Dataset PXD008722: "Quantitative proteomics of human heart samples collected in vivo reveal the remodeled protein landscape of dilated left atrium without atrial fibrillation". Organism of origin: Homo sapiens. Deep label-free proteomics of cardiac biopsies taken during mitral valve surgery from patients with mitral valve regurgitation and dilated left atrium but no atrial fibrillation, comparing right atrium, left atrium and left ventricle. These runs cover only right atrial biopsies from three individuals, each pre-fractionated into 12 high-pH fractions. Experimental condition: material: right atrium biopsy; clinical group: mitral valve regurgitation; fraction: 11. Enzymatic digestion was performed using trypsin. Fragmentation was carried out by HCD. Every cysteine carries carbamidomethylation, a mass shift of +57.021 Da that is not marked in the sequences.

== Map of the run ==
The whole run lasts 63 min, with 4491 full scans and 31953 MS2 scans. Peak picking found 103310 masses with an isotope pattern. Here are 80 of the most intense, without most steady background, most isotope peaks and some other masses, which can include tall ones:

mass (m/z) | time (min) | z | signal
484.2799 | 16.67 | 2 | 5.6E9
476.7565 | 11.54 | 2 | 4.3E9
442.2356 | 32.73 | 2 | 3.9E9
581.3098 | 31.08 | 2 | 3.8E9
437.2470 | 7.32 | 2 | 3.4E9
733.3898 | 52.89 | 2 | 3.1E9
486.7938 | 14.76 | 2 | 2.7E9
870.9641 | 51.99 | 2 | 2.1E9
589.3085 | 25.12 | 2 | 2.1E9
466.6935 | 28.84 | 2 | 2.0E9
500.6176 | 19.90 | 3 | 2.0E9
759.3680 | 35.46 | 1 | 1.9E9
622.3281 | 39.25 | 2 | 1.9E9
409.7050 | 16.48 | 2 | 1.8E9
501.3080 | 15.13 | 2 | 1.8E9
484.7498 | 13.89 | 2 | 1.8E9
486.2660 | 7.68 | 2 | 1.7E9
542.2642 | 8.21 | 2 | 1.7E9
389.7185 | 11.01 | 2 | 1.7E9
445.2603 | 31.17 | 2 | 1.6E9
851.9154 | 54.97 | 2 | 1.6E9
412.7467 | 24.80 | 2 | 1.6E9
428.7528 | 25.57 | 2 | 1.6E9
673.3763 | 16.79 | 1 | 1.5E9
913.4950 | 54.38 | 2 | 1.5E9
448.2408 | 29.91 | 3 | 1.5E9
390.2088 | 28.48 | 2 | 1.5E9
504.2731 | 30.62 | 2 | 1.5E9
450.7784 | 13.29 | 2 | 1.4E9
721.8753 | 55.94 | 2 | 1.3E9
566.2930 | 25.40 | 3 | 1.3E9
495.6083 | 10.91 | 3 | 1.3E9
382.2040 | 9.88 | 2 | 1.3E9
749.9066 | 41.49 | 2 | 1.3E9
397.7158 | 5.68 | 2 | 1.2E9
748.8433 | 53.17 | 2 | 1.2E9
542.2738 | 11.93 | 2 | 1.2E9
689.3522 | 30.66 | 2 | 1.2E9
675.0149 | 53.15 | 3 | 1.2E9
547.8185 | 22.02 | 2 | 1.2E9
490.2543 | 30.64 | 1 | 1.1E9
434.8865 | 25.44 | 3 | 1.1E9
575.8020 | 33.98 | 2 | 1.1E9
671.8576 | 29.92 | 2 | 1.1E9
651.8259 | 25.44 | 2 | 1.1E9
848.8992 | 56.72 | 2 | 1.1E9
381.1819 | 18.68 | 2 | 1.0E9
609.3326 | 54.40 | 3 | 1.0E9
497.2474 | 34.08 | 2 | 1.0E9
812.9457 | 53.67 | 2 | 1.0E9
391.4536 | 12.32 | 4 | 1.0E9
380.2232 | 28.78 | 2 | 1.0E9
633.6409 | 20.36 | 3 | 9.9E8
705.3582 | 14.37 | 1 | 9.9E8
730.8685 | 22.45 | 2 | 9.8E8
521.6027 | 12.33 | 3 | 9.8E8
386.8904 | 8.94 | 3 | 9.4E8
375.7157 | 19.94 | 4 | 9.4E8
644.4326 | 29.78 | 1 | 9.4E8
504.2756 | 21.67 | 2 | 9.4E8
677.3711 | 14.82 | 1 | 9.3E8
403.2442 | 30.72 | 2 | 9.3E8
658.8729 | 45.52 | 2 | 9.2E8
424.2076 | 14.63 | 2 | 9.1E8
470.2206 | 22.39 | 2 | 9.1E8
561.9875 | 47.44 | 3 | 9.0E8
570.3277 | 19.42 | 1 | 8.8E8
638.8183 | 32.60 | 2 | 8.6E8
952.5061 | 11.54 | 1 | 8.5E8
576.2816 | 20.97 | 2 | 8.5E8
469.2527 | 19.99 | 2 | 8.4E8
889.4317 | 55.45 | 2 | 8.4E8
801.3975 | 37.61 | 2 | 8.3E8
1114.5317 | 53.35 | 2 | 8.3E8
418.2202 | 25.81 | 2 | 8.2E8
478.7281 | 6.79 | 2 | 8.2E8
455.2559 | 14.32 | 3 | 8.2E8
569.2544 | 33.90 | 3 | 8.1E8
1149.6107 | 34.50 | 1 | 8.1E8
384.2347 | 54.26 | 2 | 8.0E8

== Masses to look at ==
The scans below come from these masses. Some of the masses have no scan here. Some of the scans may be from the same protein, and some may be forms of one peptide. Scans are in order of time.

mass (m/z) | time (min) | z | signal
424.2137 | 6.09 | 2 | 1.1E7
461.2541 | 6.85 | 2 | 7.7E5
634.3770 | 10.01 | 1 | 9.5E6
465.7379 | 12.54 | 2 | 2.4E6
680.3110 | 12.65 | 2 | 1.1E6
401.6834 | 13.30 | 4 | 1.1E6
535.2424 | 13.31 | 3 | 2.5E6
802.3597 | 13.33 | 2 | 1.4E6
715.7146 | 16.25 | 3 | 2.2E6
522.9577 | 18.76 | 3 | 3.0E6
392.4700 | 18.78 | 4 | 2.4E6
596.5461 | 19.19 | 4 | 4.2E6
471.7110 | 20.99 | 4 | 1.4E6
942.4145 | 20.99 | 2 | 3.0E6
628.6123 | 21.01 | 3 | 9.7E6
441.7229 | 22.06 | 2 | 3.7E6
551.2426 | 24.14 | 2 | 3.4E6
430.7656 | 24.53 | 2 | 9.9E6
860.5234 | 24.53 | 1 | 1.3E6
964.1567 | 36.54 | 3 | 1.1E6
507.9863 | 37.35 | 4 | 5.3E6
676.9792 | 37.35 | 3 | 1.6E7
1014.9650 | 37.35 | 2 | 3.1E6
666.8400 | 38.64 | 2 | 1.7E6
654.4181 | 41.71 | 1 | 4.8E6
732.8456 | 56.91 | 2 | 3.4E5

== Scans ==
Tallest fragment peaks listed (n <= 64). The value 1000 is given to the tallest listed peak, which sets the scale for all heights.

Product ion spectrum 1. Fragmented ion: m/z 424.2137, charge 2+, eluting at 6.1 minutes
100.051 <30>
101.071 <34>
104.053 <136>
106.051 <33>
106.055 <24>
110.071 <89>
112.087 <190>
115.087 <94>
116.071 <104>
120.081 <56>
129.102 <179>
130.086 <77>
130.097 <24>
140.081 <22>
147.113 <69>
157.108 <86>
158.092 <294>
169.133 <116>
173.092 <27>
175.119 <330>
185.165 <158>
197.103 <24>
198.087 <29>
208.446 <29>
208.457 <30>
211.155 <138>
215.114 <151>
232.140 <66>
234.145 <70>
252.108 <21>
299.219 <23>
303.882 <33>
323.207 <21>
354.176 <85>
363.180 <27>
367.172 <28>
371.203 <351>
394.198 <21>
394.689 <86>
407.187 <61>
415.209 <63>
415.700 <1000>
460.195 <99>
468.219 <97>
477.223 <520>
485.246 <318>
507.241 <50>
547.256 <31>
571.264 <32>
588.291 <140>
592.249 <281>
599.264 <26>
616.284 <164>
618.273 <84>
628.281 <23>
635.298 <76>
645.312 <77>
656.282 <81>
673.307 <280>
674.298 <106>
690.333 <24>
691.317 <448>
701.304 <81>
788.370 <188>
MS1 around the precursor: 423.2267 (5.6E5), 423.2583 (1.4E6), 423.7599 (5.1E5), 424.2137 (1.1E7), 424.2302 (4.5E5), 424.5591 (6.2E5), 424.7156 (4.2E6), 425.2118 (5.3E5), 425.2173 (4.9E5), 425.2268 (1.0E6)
Proposed peptide: RVDNMGR, near certain
Source protein: E3 ubiquitin-protein ligase Itchy homolog (ITCH, Q96J02)
Marked peaks: imm M = 104.053; imm R-NH3 = 112.087; y1-H2O+ = 157.108; y1-NH3+ = 158.092; y1+ = 175.119; y2-NH3+ = 215.114; y2+ = 232.140; b3-NH3+ = 354.176; y3+ = 363.180; b3+ = 371.203; prec-H2O++ = 415.209; prec-NH3++ = 415.700; y4-NH3+ = 460.195; b4-NH3+ = 468.219; y4+ = 477.223; b4+ = 485.246; a5+ = 588.291; y5+ = 592.249; b5-NH3+ = 599.264; b5+ = 616.284; a6+ = 645.312; b6-NH3+ = 656.282; b6+ = 673.307; y6-NH3+ = 674.298; y6+ = 691.317

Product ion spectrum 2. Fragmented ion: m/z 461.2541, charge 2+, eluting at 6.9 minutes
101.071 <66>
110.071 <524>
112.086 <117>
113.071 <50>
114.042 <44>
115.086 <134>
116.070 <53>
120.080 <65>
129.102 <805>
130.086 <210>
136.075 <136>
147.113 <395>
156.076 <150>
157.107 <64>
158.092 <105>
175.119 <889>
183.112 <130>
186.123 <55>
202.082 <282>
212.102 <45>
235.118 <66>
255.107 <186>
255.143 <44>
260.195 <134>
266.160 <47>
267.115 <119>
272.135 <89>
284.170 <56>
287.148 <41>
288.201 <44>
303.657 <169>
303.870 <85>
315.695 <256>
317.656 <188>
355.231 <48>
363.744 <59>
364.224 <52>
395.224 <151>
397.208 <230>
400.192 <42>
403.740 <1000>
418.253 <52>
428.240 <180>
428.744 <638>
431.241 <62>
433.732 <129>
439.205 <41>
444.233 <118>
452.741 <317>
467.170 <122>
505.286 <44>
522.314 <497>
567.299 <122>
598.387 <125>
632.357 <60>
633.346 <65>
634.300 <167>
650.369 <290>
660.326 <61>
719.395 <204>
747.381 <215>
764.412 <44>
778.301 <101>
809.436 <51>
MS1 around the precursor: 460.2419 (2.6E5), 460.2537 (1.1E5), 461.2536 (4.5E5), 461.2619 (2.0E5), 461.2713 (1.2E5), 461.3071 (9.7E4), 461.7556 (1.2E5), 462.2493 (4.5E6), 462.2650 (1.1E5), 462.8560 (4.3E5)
Proposed peptide: DRQPHLR, near certain
Source protein: Actin filament-associated protein 1-like 1 (AFAP1L1, Q8TED9)
Marked peaks: imm Q = 101.071; imm H = 110.071; imm R-NH3 = 112.086; y1-H2O+ = 157.107; y1-NH3+ = 158.092; y1+ = 175.119; internal-PH = 235.118; b2-NH3+ = 255.107; b2+ = 272.135; y2+ = 288.201; b5++ = 317.656; y6-NH3++ = 395.224; b3+ = 400.192; y6++ = 403.740; prec-NH3++ = 452.741; y4-NH3+ = 505.286; y4+ = 522.314; y5-NH3+ = 633.346; b5+ = 634.300; y5+ = 650.369; a6+ = 719.395; b6+ = 747.381

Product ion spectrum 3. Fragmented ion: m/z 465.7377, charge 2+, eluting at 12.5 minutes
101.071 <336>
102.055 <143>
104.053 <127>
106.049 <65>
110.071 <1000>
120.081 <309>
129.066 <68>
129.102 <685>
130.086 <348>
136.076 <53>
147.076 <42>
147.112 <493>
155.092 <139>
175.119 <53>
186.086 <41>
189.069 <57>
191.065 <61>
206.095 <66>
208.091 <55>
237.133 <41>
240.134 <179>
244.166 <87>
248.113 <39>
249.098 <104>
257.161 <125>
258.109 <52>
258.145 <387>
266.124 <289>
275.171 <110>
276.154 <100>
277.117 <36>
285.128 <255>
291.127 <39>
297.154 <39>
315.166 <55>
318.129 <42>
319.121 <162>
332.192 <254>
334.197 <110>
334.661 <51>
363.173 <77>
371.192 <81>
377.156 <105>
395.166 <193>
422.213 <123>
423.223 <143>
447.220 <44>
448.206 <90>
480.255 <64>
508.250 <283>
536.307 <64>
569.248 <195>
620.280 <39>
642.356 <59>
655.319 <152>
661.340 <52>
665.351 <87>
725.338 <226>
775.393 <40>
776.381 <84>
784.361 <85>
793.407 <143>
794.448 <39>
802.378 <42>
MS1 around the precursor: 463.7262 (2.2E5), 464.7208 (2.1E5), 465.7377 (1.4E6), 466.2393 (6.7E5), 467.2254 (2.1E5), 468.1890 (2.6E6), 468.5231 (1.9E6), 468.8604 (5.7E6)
Proposed peptide: HQEIFEK, near certain
Source protein: Dedicator of cytokinesis protein 1 (DOCK1, Q14185)
Marked peaks: imm Q = 101.071; imm E = 102.055; imm H = 110.071; imm F = 120.081; y1-H2O+ = 129.102; y1-NH3+ = 130.086; y1+ = 147.112; b2-H2O+ = 248.113; b2-NH3+ = 249.098; internal-QE = 258.109; y2-H2O+ = 258.145; b2+ = 266.124; y2+ = 276.154; internal-FE = 277.117; internal-QEI = 371.192; b3-H2O+ = 377.156; b3+ = 395.166; y3+ = 423.223; a4+ = 480.255; b4+ = 508.250; y4+ = 536.307; b5+ = 655.319; y5+ = 665.351; y6-H2O+ = 775.393; y6-NH3+ = 776.381; b6+ = 784.361; y6+ = 793.407

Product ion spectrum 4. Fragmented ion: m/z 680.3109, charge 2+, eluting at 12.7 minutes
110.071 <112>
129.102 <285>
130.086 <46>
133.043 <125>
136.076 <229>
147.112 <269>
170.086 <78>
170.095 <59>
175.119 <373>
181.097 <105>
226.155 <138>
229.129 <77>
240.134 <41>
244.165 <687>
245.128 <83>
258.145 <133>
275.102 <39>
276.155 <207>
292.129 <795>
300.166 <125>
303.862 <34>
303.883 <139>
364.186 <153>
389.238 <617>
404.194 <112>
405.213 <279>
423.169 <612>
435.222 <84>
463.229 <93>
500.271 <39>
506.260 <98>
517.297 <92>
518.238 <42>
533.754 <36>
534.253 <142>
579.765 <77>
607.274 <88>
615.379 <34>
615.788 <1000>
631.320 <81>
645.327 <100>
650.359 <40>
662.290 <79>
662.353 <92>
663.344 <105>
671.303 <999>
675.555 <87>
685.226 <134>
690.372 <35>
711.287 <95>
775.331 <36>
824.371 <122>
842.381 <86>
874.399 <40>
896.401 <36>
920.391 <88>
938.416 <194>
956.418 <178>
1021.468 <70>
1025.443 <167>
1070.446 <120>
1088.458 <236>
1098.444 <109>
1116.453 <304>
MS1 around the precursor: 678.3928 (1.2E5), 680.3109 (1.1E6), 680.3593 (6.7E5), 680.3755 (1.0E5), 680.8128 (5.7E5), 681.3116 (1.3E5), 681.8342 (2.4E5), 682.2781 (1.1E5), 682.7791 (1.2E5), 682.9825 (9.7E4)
Proposed peptide: EPGRCELNCPK, near certain
Source protein: von Willebrand factor (VWF, P04275)
Marked peaks: y1-H2O+ = 129.102; y1-NH3+ = 130.086; imm C(cam) = 133.043; y1+ = 147.112; y2-H2O+ = 226.155; y2+ = 244.165; y3+ = 404.194; y4+ = 518.238; y10-NH3++ = 607.274; y10++ = 615.788; y5+ = 631.320; prec-H2O++ = 671.303; b6-H2O+ = 711.287; b7-H2O+ = 824.371; b7+ = 842.381; y7+ = 920.391; b8-H2O+ = 938.416; b8+ = 956.418; a9+ = 1088.458; b9-H2O+ = 1098.444; b9+ = 1116.453

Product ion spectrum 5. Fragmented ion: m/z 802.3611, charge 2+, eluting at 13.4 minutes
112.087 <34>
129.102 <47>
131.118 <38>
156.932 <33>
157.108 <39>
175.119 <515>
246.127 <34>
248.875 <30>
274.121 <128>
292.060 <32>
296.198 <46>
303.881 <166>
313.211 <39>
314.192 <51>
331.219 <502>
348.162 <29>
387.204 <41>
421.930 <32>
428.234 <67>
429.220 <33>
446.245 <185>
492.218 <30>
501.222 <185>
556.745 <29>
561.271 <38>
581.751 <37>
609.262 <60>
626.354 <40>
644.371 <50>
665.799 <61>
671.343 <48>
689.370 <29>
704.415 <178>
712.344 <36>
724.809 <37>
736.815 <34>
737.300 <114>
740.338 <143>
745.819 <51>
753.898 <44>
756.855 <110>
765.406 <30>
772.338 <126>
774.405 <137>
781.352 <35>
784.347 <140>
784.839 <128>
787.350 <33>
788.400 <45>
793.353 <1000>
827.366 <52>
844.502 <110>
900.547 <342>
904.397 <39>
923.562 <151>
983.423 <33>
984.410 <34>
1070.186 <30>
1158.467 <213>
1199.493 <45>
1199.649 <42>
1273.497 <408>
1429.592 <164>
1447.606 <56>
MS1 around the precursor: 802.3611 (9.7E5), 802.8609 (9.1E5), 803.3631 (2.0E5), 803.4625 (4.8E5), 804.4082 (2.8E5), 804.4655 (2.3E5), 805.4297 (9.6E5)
Proposed peptide: LCLSEHSSEDDRR, near certain
Source protein: Reversion-inducing cysteine-rich protein with Kazal motifs (RECK, O95980)
Marked peaks: imm R-NH3 = 112.087; y1-H2O+ = 157.108; y1+ = 175.119; a2+ = 246.127; b2+ = 274.121; y2-H2O+ = 313.211; y2-NH3+ = 314.192; y2+ = 331.219; b3+ = 387.204; y3-H2O+ = 428.234; y3-NH3+ = 429.220; y3+ = 446.245; y8-H2O++ = 492.218; y8++ = 501.222; y9-H2O++ = 556.745; y4+ = 561.271; y10++ = 609.262; y11++ = 665.799; a6+ = 712.344; y12-H2O++ = 736.815; y12-NH3++ = 737.300; b6+ = 740.338; y12++ = 745.819; prec-H2O++ = 793.353; b7+ = 827.366; y8-H2O+ = 983.423; y8-NH3+ = 984.410; b10+ = 1158.467; y10-H2O+ = 1199.493; b11+ = 1273.497; b12+ = 1429.592

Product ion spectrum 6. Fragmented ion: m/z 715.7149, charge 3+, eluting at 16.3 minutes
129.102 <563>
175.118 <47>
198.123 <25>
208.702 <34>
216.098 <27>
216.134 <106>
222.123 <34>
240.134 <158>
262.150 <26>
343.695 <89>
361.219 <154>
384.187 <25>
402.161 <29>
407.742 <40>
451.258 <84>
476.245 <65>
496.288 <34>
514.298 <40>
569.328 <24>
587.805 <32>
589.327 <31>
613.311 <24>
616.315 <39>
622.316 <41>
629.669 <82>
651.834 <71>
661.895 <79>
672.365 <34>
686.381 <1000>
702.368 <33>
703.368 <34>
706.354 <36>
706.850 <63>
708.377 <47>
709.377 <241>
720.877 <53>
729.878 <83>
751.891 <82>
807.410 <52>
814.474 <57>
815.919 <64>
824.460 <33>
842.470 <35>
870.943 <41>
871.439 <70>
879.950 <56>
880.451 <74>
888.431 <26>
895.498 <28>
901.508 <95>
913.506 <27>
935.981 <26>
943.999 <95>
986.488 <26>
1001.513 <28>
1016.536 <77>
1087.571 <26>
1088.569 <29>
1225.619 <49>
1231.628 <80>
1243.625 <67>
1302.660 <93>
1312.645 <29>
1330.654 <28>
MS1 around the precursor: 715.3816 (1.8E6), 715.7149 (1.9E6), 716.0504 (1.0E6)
Proposed peptide: EKKQQSIAGSADSKPIDVSR at M+1, near certain
Source protein: Aminoacyl tRNA synthase complex-interacting multifunctional protein 1 (AIMP1, Q12904)
Marked peaks: y1+ = 175.118; internal-SK-H2O = 198.123; internal-QS = 216.098; internal-SK = 216.134; b2-H2O+ = 240.134; y2+ = 262.150; y6++ = 343.695; y3+ = 361.219; y7++ = 407.742; y8++ = 451.258; y4+ = 476.245; b4-H2O+ = 496.288; b4+ = 514.298; y11++ = 587.805; y5+ = 589.327; b12-H2O++ = 613.311; y12++ = 616.315; b12++ = 622.316; y18+++ = 629.669; y13++ = 651.834; y19+++ = 672.365; y6+ = 686.381; y14++ = 708.377; prec-H2O+++ = 709.377; b14-H2O++ = 720.877; b14++ = 729.878; y15++ = 751.891; y16-NH3++ = 807.410; y7+ = 814.474; y16++ = 815.919; b7-H2O+ = 824.460; b7+ = 842.470; y17-H2O++ = 870.943; y17-NH3++ = 871.439; y17++ = 879.950; y17++ isotope = 880.451; b8-H2O+ = 895.498; y8+ = 901.508; b8+ = 913.506; y18++ = 943.999; y9+ = 1016.536; y10+ = 1087.571; y10+ isotope = 1088.569; b12-H2O+ = 1225.619; y12+ = 1231.628; b12+ = 1243.625; y13+ = 1302.660; b13-H2O+ = 1312.645; b13+ = 1330.654

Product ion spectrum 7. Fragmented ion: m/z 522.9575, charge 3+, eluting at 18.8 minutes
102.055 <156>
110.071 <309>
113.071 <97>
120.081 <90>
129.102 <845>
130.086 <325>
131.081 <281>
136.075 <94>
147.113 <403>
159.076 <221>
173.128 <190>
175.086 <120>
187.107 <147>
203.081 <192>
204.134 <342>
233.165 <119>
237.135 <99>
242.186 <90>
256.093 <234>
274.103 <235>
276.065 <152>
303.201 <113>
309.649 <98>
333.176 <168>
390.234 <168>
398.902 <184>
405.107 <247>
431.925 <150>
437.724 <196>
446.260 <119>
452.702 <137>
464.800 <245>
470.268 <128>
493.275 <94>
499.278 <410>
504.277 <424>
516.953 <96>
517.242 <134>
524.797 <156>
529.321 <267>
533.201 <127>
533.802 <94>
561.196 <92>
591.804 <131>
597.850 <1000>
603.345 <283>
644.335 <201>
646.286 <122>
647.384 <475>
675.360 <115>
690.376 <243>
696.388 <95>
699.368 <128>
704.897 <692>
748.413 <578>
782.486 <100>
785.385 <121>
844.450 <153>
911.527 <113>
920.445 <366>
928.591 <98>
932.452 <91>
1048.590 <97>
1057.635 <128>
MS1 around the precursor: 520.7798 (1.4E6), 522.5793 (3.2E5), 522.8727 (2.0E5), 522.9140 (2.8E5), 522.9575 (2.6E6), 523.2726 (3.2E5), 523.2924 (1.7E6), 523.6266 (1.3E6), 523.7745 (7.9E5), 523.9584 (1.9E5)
Proposed peptide: ASDVHEVRKVLGEK, near certain
Source protein: Pyruvate kinase PKM (PKM, P14618)
Marked peaks: imm E = 102.055; imm H = 110.071; y1-H2O+ = 129.102; y1-NH3+ = 130.086; a2+ = 131.081; y1+ = 147.113; b2+ = 159.076; internal-VH = 237.135; b3-H2O+ = 256.093; b3+ = 274.103; y3+ = 333.176; y11+++ = 431.925; y4+ = 446.260; y8++ = 464.800; y12+++ = 470.268; y13+++ = 499.278; prec-H2O+++ = 516.953; y9++ = 529.321; y10++ = 597.850; y11++ = 647.384; y12-NH3++ = 696.388; y12++ = 704.897; y13++ = 748.413; y8+ = 928.591; y9+ = 1057.635

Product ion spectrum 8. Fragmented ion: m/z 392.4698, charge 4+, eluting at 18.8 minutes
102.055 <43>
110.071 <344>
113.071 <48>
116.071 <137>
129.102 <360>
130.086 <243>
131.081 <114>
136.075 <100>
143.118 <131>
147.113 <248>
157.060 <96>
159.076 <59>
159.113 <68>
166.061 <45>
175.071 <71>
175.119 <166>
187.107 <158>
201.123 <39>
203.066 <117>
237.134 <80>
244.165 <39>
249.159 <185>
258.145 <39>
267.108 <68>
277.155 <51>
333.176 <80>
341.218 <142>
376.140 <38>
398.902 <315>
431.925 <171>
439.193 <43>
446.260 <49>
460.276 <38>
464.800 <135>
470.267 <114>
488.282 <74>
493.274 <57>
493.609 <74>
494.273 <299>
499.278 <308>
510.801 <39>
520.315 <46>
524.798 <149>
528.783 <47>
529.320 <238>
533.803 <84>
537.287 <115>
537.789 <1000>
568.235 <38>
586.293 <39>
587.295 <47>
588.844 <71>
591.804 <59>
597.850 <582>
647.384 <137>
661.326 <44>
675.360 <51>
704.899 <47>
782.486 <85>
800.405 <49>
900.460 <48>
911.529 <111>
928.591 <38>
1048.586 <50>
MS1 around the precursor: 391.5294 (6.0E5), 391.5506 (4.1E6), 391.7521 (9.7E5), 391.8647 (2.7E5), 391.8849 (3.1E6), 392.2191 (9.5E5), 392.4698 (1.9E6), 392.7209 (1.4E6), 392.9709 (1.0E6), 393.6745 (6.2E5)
The same neutral mass as scan 7, at another charge and at about the same time. Shared peaks include scan 7's y8++, y9++, y10++, y11++, y11+++, y12++, y12+++ and y13+++.
Proposed peptide: ASDVHEVRKVLGEK, near certain
Source protein: Pyruvate kinase PKM (PKM, P14618)
Marked peaks: imm E = 102.055; imm H = 110.071; y1-H2O+ = 129.102; y1-NH3+ = 130.086; a2+ = 131.081; y1+ = 147.113; b2+ = 159.076; internal-SD-CO = 175.071; internal-SD = 203.066; internal-VH = 237.134; y2-H2O+ = 258.145; internal-HE = 267.108; y3+ = 333.176; y10+++ = 398.902; y11+++ = 431.925; internal-SDVH = 439.193; y4+ = 446.260; y8++ = 464.800; y12+++ = 470.267; y13+++ = 499.278; y9-H2O++ = 520.315; y9++ = 529.320; y10-H2O++ = 588.844; y10++ = 597.850; y11++ = 647.384; y12++ = 704.899; y8+ = 928.591

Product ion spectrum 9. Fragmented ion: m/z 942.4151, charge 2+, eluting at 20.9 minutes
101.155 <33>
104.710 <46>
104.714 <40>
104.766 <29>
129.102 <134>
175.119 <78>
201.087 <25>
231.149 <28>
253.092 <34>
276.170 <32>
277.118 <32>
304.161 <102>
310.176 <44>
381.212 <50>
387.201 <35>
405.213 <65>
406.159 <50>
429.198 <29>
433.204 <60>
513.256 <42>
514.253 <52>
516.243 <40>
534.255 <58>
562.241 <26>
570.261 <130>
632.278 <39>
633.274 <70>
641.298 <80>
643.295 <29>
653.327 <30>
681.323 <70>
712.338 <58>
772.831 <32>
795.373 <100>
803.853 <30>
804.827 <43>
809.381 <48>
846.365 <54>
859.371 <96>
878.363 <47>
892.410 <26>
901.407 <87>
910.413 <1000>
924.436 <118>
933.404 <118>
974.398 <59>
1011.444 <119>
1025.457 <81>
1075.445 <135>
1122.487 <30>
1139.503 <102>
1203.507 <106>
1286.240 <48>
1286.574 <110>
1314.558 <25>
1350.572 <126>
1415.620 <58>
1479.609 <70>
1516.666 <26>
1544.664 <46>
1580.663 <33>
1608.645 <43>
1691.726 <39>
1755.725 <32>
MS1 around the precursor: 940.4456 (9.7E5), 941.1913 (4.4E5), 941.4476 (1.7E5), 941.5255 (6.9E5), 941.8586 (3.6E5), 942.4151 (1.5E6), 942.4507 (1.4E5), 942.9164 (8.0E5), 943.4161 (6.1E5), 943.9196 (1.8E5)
Proposed peptide: KFEEFQTDM(ox)AAHEER, near certain
Source protein: Spectrin alpha chain, non-erythrocytic 1 (SPTAN1, Q13813)
Marked peaks: y1+ = 175.119; b2+ = 276.170; internal-FE = 277.118; y2+ = 304.161; b3-H2O+ = 387.201; b3+ = 405.213; internal-FEE = 406.159; y3+ = 433.204; b4-H2O+ = 516.243; b4+ = 534.255; y4+ = 570.261; y5+ = 641.298; a5+ = 653.327; b5+ = 681.323; y6+ = 712.338; y13-CH4SO++ = 772.831; y7-CH4SO+ = 795.373; y13++ = 804.827; b6+ = 809.381; y14-CH4SO++ = 846.365; y7+ = 859.371; y14++ = 878.363; b7-H2O+ = 892.410; prec-CH4SO++ = 910.413; prec-H2O++ = 933.404; y8+ = 974.398; y9-CH4SO+ = 1011.444; b8+ = 1025.457; y9+ = 1075.445; y10-CH4SO+ = 1139.503; y10+ = 1203.507; a11+ = 1286.574; b11+ = 1314.558; y11+ = 1350.572; y12-CH4SO+ = 1415.620; y12+ = 1479.609; b13-CH4SO+ = 1516.666; y13-CH4SO+ = 1544.664; b13+ = 1580.663; y13+ = 1608.645; y14-CH4SO+ = 1691.726; y14+ = 1755.725

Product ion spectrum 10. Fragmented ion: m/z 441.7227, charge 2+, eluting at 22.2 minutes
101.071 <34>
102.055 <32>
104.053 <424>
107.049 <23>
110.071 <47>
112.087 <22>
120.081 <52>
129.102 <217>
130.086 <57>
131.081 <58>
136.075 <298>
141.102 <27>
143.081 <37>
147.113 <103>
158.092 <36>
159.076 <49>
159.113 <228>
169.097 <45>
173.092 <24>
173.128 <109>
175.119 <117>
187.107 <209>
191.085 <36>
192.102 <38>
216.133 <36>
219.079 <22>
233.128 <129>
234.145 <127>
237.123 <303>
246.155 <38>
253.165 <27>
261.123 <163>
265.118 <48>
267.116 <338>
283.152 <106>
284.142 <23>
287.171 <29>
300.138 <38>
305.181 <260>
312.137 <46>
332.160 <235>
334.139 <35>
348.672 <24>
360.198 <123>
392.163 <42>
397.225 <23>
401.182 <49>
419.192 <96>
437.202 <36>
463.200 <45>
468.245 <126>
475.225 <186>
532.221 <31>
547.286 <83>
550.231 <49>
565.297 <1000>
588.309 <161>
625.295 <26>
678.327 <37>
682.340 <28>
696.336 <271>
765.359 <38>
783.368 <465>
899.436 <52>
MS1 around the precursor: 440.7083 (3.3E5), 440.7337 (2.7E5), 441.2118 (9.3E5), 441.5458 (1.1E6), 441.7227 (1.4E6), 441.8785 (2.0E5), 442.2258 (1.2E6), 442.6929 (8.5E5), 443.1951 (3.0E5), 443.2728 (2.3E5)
Proposed peptide: VSMPYASK, near certain
Source protein: von Willebrand factor (VWF, P04275)
Marked peaks: imm M = 104.053; y1-H2O+ = 129.102; y1-NH3+ = 130.086; internal-AS-CO = 131.081; imm Y = 136.075; y1+ = 147.113; internal-AS = 159.076; a2+ = 159.113; b2-H2O+ = 169.097; b2+ = 187.107; internal-SM-CO = 191.085; y2-H2O+ = 216.133; internal-SM = 219.079; internal-PY-CO = 233.128; y2+ = 234.145; internal-PY = 261.123; y5++ = 283.152; y3-H2O+ = 287.171; b3-H2O+ = 300.138; y3+ = 305.181; internal-PYA = 332.160; y6++ = 348.672; internal-MPY = 392.163; internal-PYAS = 419.192; internal-MPYA = 463.200; y4+ = 468.245; y5-H2O+ = 547.286; y5+ = 565.297; y6-H2O+ = 678.327; y6+ = 696.336; y7-H2O+ = 765.359; y7+ = 783.368

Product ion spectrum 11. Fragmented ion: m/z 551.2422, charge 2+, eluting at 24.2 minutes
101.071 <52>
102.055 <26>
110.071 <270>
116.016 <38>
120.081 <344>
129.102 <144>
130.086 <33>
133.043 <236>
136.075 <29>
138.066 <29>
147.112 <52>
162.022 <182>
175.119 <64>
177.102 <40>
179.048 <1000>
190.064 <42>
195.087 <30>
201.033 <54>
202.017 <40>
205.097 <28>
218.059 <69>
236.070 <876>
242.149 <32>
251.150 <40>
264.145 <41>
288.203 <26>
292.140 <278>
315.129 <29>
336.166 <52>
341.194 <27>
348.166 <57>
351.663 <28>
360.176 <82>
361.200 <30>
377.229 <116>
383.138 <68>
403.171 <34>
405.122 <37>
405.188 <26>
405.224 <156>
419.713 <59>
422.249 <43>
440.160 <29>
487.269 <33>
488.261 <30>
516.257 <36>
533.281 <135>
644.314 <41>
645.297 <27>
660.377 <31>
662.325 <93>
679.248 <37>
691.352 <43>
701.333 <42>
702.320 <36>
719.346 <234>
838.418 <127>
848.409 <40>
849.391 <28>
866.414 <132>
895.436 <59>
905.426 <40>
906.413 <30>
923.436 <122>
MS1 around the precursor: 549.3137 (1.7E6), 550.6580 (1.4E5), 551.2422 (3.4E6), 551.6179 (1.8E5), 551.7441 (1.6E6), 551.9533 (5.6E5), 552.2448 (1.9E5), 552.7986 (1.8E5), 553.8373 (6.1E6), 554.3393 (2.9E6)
Proposed peptide: PGHLQEGFGC, near certain
Source protein: SERPINE1 mRNA-binding protein 1 (SERBP1, Q8NC51)
Marked peaks: imm Q = 101.071; imm E = 102.055; imm H = 110.071; imm F = 120.081; imm C(cam) = 133.043; internal-GF-CO = 177.102; y1+ = 179.048; internal-GH = 195.087; internal-GF = 205.097; y2-H2O+ = 218.059; y2+ = 236.070; internal-LQ = 242.149; internal-HL = 251.150; a3+ = 264.145; b3+ = 292.140; internal-QEG = 315.129; b7-NH3++ = 351.663; b7++ = 360.176; a4+ = 377.229; y3+ = 383.138; b4+ = 405.224; y4+ = 440.160; b5-NH3+ = 516.257; b5+ = 533.281; b6-H2O+ = 644.314; b6-NH3+ = 645.297; b6+ = 662.325; y6-H2O+ = 679.248; a7+ = 691.352; b7-H2O+ = 701.333; b7-NH3+ = 702.320; b7+ = 719.346; a8+ = 838.418; b8-H2O+ = 848.409; b8-NH3+ = 849.391; b8+ = 866.414; a9+ = 895.436; b9-H2O+ = 905.426; b9-NH3+ = 906.413; b9+ = 923.436

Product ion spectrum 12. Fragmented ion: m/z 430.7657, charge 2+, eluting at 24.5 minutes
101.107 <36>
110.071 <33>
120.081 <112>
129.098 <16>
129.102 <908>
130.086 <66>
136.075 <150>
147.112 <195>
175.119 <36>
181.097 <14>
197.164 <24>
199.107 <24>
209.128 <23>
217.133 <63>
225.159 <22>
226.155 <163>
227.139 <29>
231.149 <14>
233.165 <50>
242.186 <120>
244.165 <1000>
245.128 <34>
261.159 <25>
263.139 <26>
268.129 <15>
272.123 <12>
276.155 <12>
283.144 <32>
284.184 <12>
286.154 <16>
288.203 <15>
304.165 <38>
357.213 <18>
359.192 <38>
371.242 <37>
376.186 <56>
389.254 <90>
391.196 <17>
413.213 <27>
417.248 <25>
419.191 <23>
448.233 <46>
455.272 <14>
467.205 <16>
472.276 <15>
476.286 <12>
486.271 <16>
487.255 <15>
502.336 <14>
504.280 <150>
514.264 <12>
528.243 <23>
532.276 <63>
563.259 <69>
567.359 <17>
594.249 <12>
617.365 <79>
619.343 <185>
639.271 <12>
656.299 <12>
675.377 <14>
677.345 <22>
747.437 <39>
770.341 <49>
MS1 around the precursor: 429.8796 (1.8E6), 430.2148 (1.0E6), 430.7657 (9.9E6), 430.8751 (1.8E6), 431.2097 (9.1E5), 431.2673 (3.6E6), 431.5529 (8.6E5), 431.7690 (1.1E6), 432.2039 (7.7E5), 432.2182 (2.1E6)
Proposed peptide: LKFIDPK, near certain
Source protein: ATP-dependent RNA helicase DDX19A (DDX19A, Q9NUU7) (or a close relative)
Marked peaks: imm K = 101.107; imm F = 120.081; y1-H2O+ = 129.102; y1-NH3+ = 130.086; y1+ = 147.112; b2-NH3+ = 225.159; y2-H2O+ = 226.155; y2-NH3+ = 227.139; internal-FI-CO = 233.165; b2+ = 242.186; y2+ = 244.165; internal-FI = 261.159; y3+ = 359.192; b3-H2O+ = 371.242; internal-FID = 376.186; b3+ = 389.254; y4+ = 472.276; b4+ = 502.336; internal-KFID = 504.280; b5+ = 617.365; y5+ = 619.343; y6+ = 747.437

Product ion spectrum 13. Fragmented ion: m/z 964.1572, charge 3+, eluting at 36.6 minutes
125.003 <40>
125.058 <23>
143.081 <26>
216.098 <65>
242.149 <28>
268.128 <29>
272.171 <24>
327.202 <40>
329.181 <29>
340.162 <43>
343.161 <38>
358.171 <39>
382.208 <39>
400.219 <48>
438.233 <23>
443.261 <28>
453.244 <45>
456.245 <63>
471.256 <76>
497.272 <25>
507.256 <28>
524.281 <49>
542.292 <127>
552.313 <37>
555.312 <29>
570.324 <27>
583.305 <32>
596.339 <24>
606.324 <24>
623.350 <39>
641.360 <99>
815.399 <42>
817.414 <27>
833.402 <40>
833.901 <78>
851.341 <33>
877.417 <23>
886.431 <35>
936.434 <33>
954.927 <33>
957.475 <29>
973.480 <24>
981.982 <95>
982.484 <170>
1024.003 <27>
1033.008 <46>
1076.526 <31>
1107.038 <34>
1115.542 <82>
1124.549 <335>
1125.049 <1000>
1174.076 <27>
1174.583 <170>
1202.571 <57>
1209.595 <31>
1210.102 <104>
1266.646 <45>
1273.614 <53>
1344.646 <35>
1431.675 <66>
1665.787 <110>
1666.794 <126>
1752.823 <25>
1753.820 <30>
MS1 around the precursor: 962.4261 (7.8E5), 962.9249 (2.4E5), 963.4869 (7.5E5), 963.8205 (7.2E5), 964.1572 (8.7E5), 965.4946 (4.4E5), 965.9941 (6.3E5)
Proposed peptide: AASQLAVPSTPLSPHSAASGTAAGSQPSSPR at M+2, near certain
Source protein: Ubiquitin conjugation factor E4 B (UBE4B, O95155)
Marked peaks: b2+ = 143.081; internal-ASG = 216.098; y2+ = 272.171; internal-SQL = 329.181; b4-H2O+ = 340.162; b4+ = 358.171; internal-ASQL = 400.219; a5+ = 443.261; b5-H2O+ = 453.244; b5+ = 471.256; b6-H2O+ = 524.281; b6+ = 542.292; internal-PSTPLS = 583.305; b7-H2O+ = 623.350; b7+ = 641.360; y8+ = 815.399; y18++ = 833.402; y18++ isotope = 833.901; y9+ = 886.431; y10+ = 957.475; y21++ = 981.982; y21++ isotope = 982.484; y12+ = 1115.542; y24++ = 1124.549; y24++ isotope = 1125.049; y25++ = 1174.076; y25++ isotope = 1174.583; y13+ = 1202.571; y26++ = 1209.595; y26++ isotope = 1210.102; y14+ = 1273.614; y15+ = 1344.646; y16+ = 1431.675; y18+ = 1665.787; y18+ isotope = 1666.794; y19+ = 1752.823; y19+ isotope = 1753.820

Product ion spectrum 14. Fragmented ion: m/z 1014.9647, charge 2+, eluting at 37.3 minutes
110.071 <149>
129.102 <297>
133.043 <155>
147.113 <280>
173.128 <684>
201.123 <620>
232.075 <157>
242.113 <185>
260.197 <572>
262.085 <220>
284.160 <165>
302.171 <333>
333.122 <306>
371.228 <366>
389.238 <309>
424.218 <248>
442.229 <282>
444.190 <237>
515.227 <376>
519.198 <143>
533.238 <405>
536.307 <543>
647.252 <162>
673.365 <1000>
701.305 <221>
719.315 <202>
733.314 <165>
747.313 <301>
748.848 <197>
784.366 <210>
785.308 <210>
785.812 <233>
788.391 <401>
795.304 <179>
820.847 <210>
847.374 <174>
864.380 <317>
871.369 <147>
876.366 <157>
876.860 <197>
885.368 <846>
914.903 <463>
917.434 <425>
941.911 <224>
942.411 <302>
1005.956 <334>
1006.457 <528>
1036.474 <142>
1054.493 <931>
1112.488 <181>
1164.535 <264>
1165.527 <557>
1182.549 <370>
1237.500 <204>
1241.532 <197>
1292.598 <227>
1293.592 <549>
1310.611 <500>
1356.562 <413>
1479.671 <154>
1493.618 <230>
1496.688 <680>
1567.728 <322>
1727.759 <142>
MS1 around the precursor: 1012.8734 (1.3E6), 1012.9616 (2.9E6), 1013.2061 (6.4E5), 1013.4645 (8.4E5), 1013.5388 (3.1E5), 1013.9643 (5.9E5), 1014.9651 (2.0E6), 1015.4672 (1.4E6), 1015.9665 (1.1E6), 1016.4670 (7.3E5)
Proposed peptide: SLTCAWQQHEDHFELK, near certain
Source protein: Trimethyllysine dioxygenase, mitochondrial (TMLHE, Q9NVH6)
Marked peaks: imm H = 110.071; y1-H2O+ = 129.102; imm C(cam) = 133.043; y1+ = 147.113; a2+ = 173.128; b2+ = 201.123; internal-CA = 232.075; y2+ = 260.197; internal-TC = 262.085; b3-H2O+ = 284.160; b3+ = 302.171; internal-TCA = 333.122; y3-H2O+ = 371.228; y3+ = 389.238; b4-H2O+ = 444.190; b5-H2O+ = 515.227; internal-TCAW = 519.198; b5+ = 533.238; y4+ = 536.307; y5+ = 673.365; b6-H2O+ = 701.305; b6+ = 719.315; b12++ = 747.313; y11++ = 748.848; y12++ = 784.366; y6+ = 788.391; b13++ = 820.847; b7+ = 847.374; y13++ = 864.380; b14-H2O++ = 876.366; b14-NH3++ = 876.860; b14++ = 885.368; y14++ = 914.903; y7+ = 917.434; b15++ = 941.911; b15++ isotope = 942.411; prec-H2O++ = 1005.956; prec-NH3++ = 1006.457; y8-H2O+ = 1036.474; y8+ = 1054.493; b9+ = 1112.488; y9-H2O+ = 1164.535; y9-NH3+ = 1165.527; y9+ = 1182.549; b10+ = 1241.532; y10-H2O+ = 1292.598; y10-NH3+ = 1293.592; y10+ = 1310.611; b11+ = 1356.562; y11-NH3+ = 1479.671; b12+ = 1493.618; y11+ = 1496.688; y12+ = 1567.728; y13+ = 1727.759

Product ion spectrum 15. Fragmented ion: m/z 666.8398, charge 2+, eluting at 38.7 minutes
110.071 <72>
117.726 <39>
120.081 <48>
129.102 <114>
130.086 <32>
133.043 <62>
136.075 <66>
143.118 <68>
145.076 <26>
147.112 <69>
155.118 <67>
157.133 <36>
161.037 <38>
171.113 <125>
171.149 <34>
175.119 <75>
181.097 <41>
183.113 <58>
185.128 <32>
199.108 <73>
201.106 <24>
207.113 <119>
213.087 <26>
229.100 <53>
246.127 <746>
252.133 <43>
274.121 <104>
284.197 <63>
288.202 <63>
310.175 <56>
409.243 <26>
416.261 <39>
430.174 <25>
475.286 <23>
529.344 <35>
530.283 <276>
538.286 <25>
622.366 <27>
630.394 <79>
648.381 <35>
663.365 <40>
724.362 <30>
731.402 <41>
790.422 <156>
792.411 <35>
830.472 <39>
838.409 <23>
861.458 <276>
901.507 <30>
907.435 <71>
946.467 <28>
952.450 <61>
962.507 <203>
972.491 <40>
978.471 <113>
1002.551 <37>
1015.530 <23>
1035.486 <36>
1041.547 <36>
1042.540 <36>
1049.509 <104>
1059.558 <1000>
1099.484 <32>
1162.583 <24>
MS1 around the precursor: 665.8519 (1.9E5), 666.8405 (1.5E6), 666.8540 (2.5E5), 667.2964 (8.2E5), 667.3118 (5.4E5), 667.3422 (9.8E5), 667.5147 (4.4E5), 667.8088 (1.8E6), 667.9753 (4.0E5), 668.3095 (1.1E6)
Proposed peptide: CLPTACTIQLR, near certain
Source protein: von Willebrand factor (VWF, P04275)
Marked peaks: a1+ = 133.043; internal-PT-CO = 171.113; y1+ = 175.119; internal-PT-H2O = 181.097; internal-PT = 199.108; a2+ = 246.127; b2+ = 274.121; y2+ = 288.202; y3+ = 416.261; internal-PTAC = 430.174; y4+ = 529.344; y9++ = 530.283; y5+ = 630.394; y6+ = 790.422; y7+ = 861.458; y8+ = 962.507; y9-H2O+ = 1041.547; y9-NH3+ = 1042.540; y9+ = 1059.558

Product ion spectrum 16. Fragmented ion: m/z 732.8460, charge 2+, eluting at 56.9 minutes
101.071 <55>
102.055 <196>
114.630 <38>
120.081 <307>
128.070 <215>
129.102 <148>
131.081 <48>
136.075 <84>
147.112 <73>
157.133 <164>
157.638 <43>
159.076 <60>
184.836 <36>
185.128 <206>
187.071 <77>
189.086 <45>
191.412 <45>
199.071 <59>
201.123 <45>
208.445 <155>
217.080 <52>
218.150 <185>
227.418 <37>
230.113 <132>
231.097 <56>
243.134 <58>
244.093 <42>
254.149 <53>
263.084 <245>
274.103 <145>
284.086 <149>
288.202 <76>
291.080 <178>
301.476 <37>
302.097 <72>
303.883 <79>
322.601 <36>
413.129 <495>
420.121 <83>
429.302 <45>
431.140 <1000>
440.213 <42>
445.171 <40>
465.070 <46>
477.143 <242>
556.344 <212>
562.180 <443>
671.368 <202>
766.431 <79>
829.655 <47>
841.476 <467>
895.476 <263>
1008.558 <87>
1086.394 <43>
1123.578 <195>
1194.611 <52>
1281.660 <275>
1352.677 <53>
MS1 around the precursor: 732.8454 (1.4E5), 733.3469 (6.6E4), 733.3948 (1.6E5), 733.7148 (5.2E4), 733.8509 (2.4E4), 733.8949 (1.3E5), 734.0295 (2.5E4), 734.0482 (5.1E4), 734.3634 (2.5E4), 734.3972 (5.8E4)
Proposed peptide: no reliable match

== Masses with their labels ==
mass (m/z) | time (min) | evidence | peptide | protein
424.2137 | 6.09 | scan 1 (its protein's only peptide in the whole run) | RVDNMGR | ITCH (rests on one peptide)
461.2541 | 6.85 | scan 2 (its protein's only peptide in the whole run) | DRQPHLR | AFAP1L1 (rests on one peptide)
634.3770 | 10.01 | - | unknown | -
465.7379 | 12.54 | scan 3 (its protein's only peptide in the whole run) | HQEIFEK | DOCK1 (rests on one peptide)
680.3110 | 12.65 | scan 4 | EPGRCELNCPK | VWF
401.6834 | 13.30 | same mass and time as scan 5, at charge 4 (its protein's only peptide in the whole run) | LCLSEHSSEDDRR | RECK (rests on one peptide)
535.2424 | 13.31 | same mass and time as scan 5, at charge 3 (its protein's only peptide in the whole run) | LCLSEHSSEDDRR | RECK (rests on one peptide)
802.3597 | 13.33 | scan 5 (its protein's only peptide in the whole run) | LCLSEHSSEDDRR | RECK (rests on one peptide)
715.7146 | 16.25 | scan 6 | EKKQQSIAGSADSKPIDVSR at M+1 | AIMP1
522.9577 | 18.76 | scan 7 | ASDVHEVRKVLGEK | PKM
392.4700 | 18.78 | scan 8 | ASDVHEVRKVLGEK | PKM
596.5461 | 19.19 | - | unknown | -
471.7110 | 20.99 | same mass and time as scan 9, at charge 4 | KFEEFQTDM(ox)AAHEER | SPTAN1
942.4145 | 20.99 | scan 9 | KFEEFQTDM(ox)AAHEER | SPTAN1
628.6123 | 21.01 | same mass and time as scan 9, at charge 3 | KFEEFQTDM(ox)AAHEER | SPTAN1
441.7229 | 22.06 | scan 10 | VSMPYASK | VWF
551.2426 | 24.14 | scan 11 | PGHLQEGFGC | SERBP1
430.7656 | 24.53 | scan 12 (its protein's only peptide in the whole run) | LKFIDPK | DDX19A (or a close relative) (rests on one peptide)
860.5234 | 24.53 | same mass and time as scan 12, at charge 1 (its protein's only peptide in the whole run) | LKFIDPK | DDX19A (or a close relative) (rests on one peptide)
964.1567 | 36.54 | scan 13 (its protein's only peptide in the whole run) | AASQLAVPSTPLSPHSAASGTAAGSQPSSPR at M+2 | UBE4B (rests on one peptide)
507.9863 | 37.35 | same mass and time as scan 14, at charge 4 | SLTCAWQQHEDHFELK | TMLHE
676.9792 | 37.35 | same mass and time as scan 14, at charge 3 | SLTCAWQQHEDHFELK | TMLHE
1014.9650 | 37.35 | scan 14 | SLTCAWQQHEDHFELK | TMLHE
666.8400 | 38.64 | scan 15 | CLPTACTIQLR | VWF
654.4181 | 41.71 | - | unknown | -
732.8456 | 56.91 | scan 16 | unknown | -

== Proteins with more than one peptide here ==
- Scans 4, 10 and 15: 3 peptides of von Willebrand factor (VWF, P04275). These scans cover residues 109-116, 644-654 and 2644-2654 of its 2813 residues.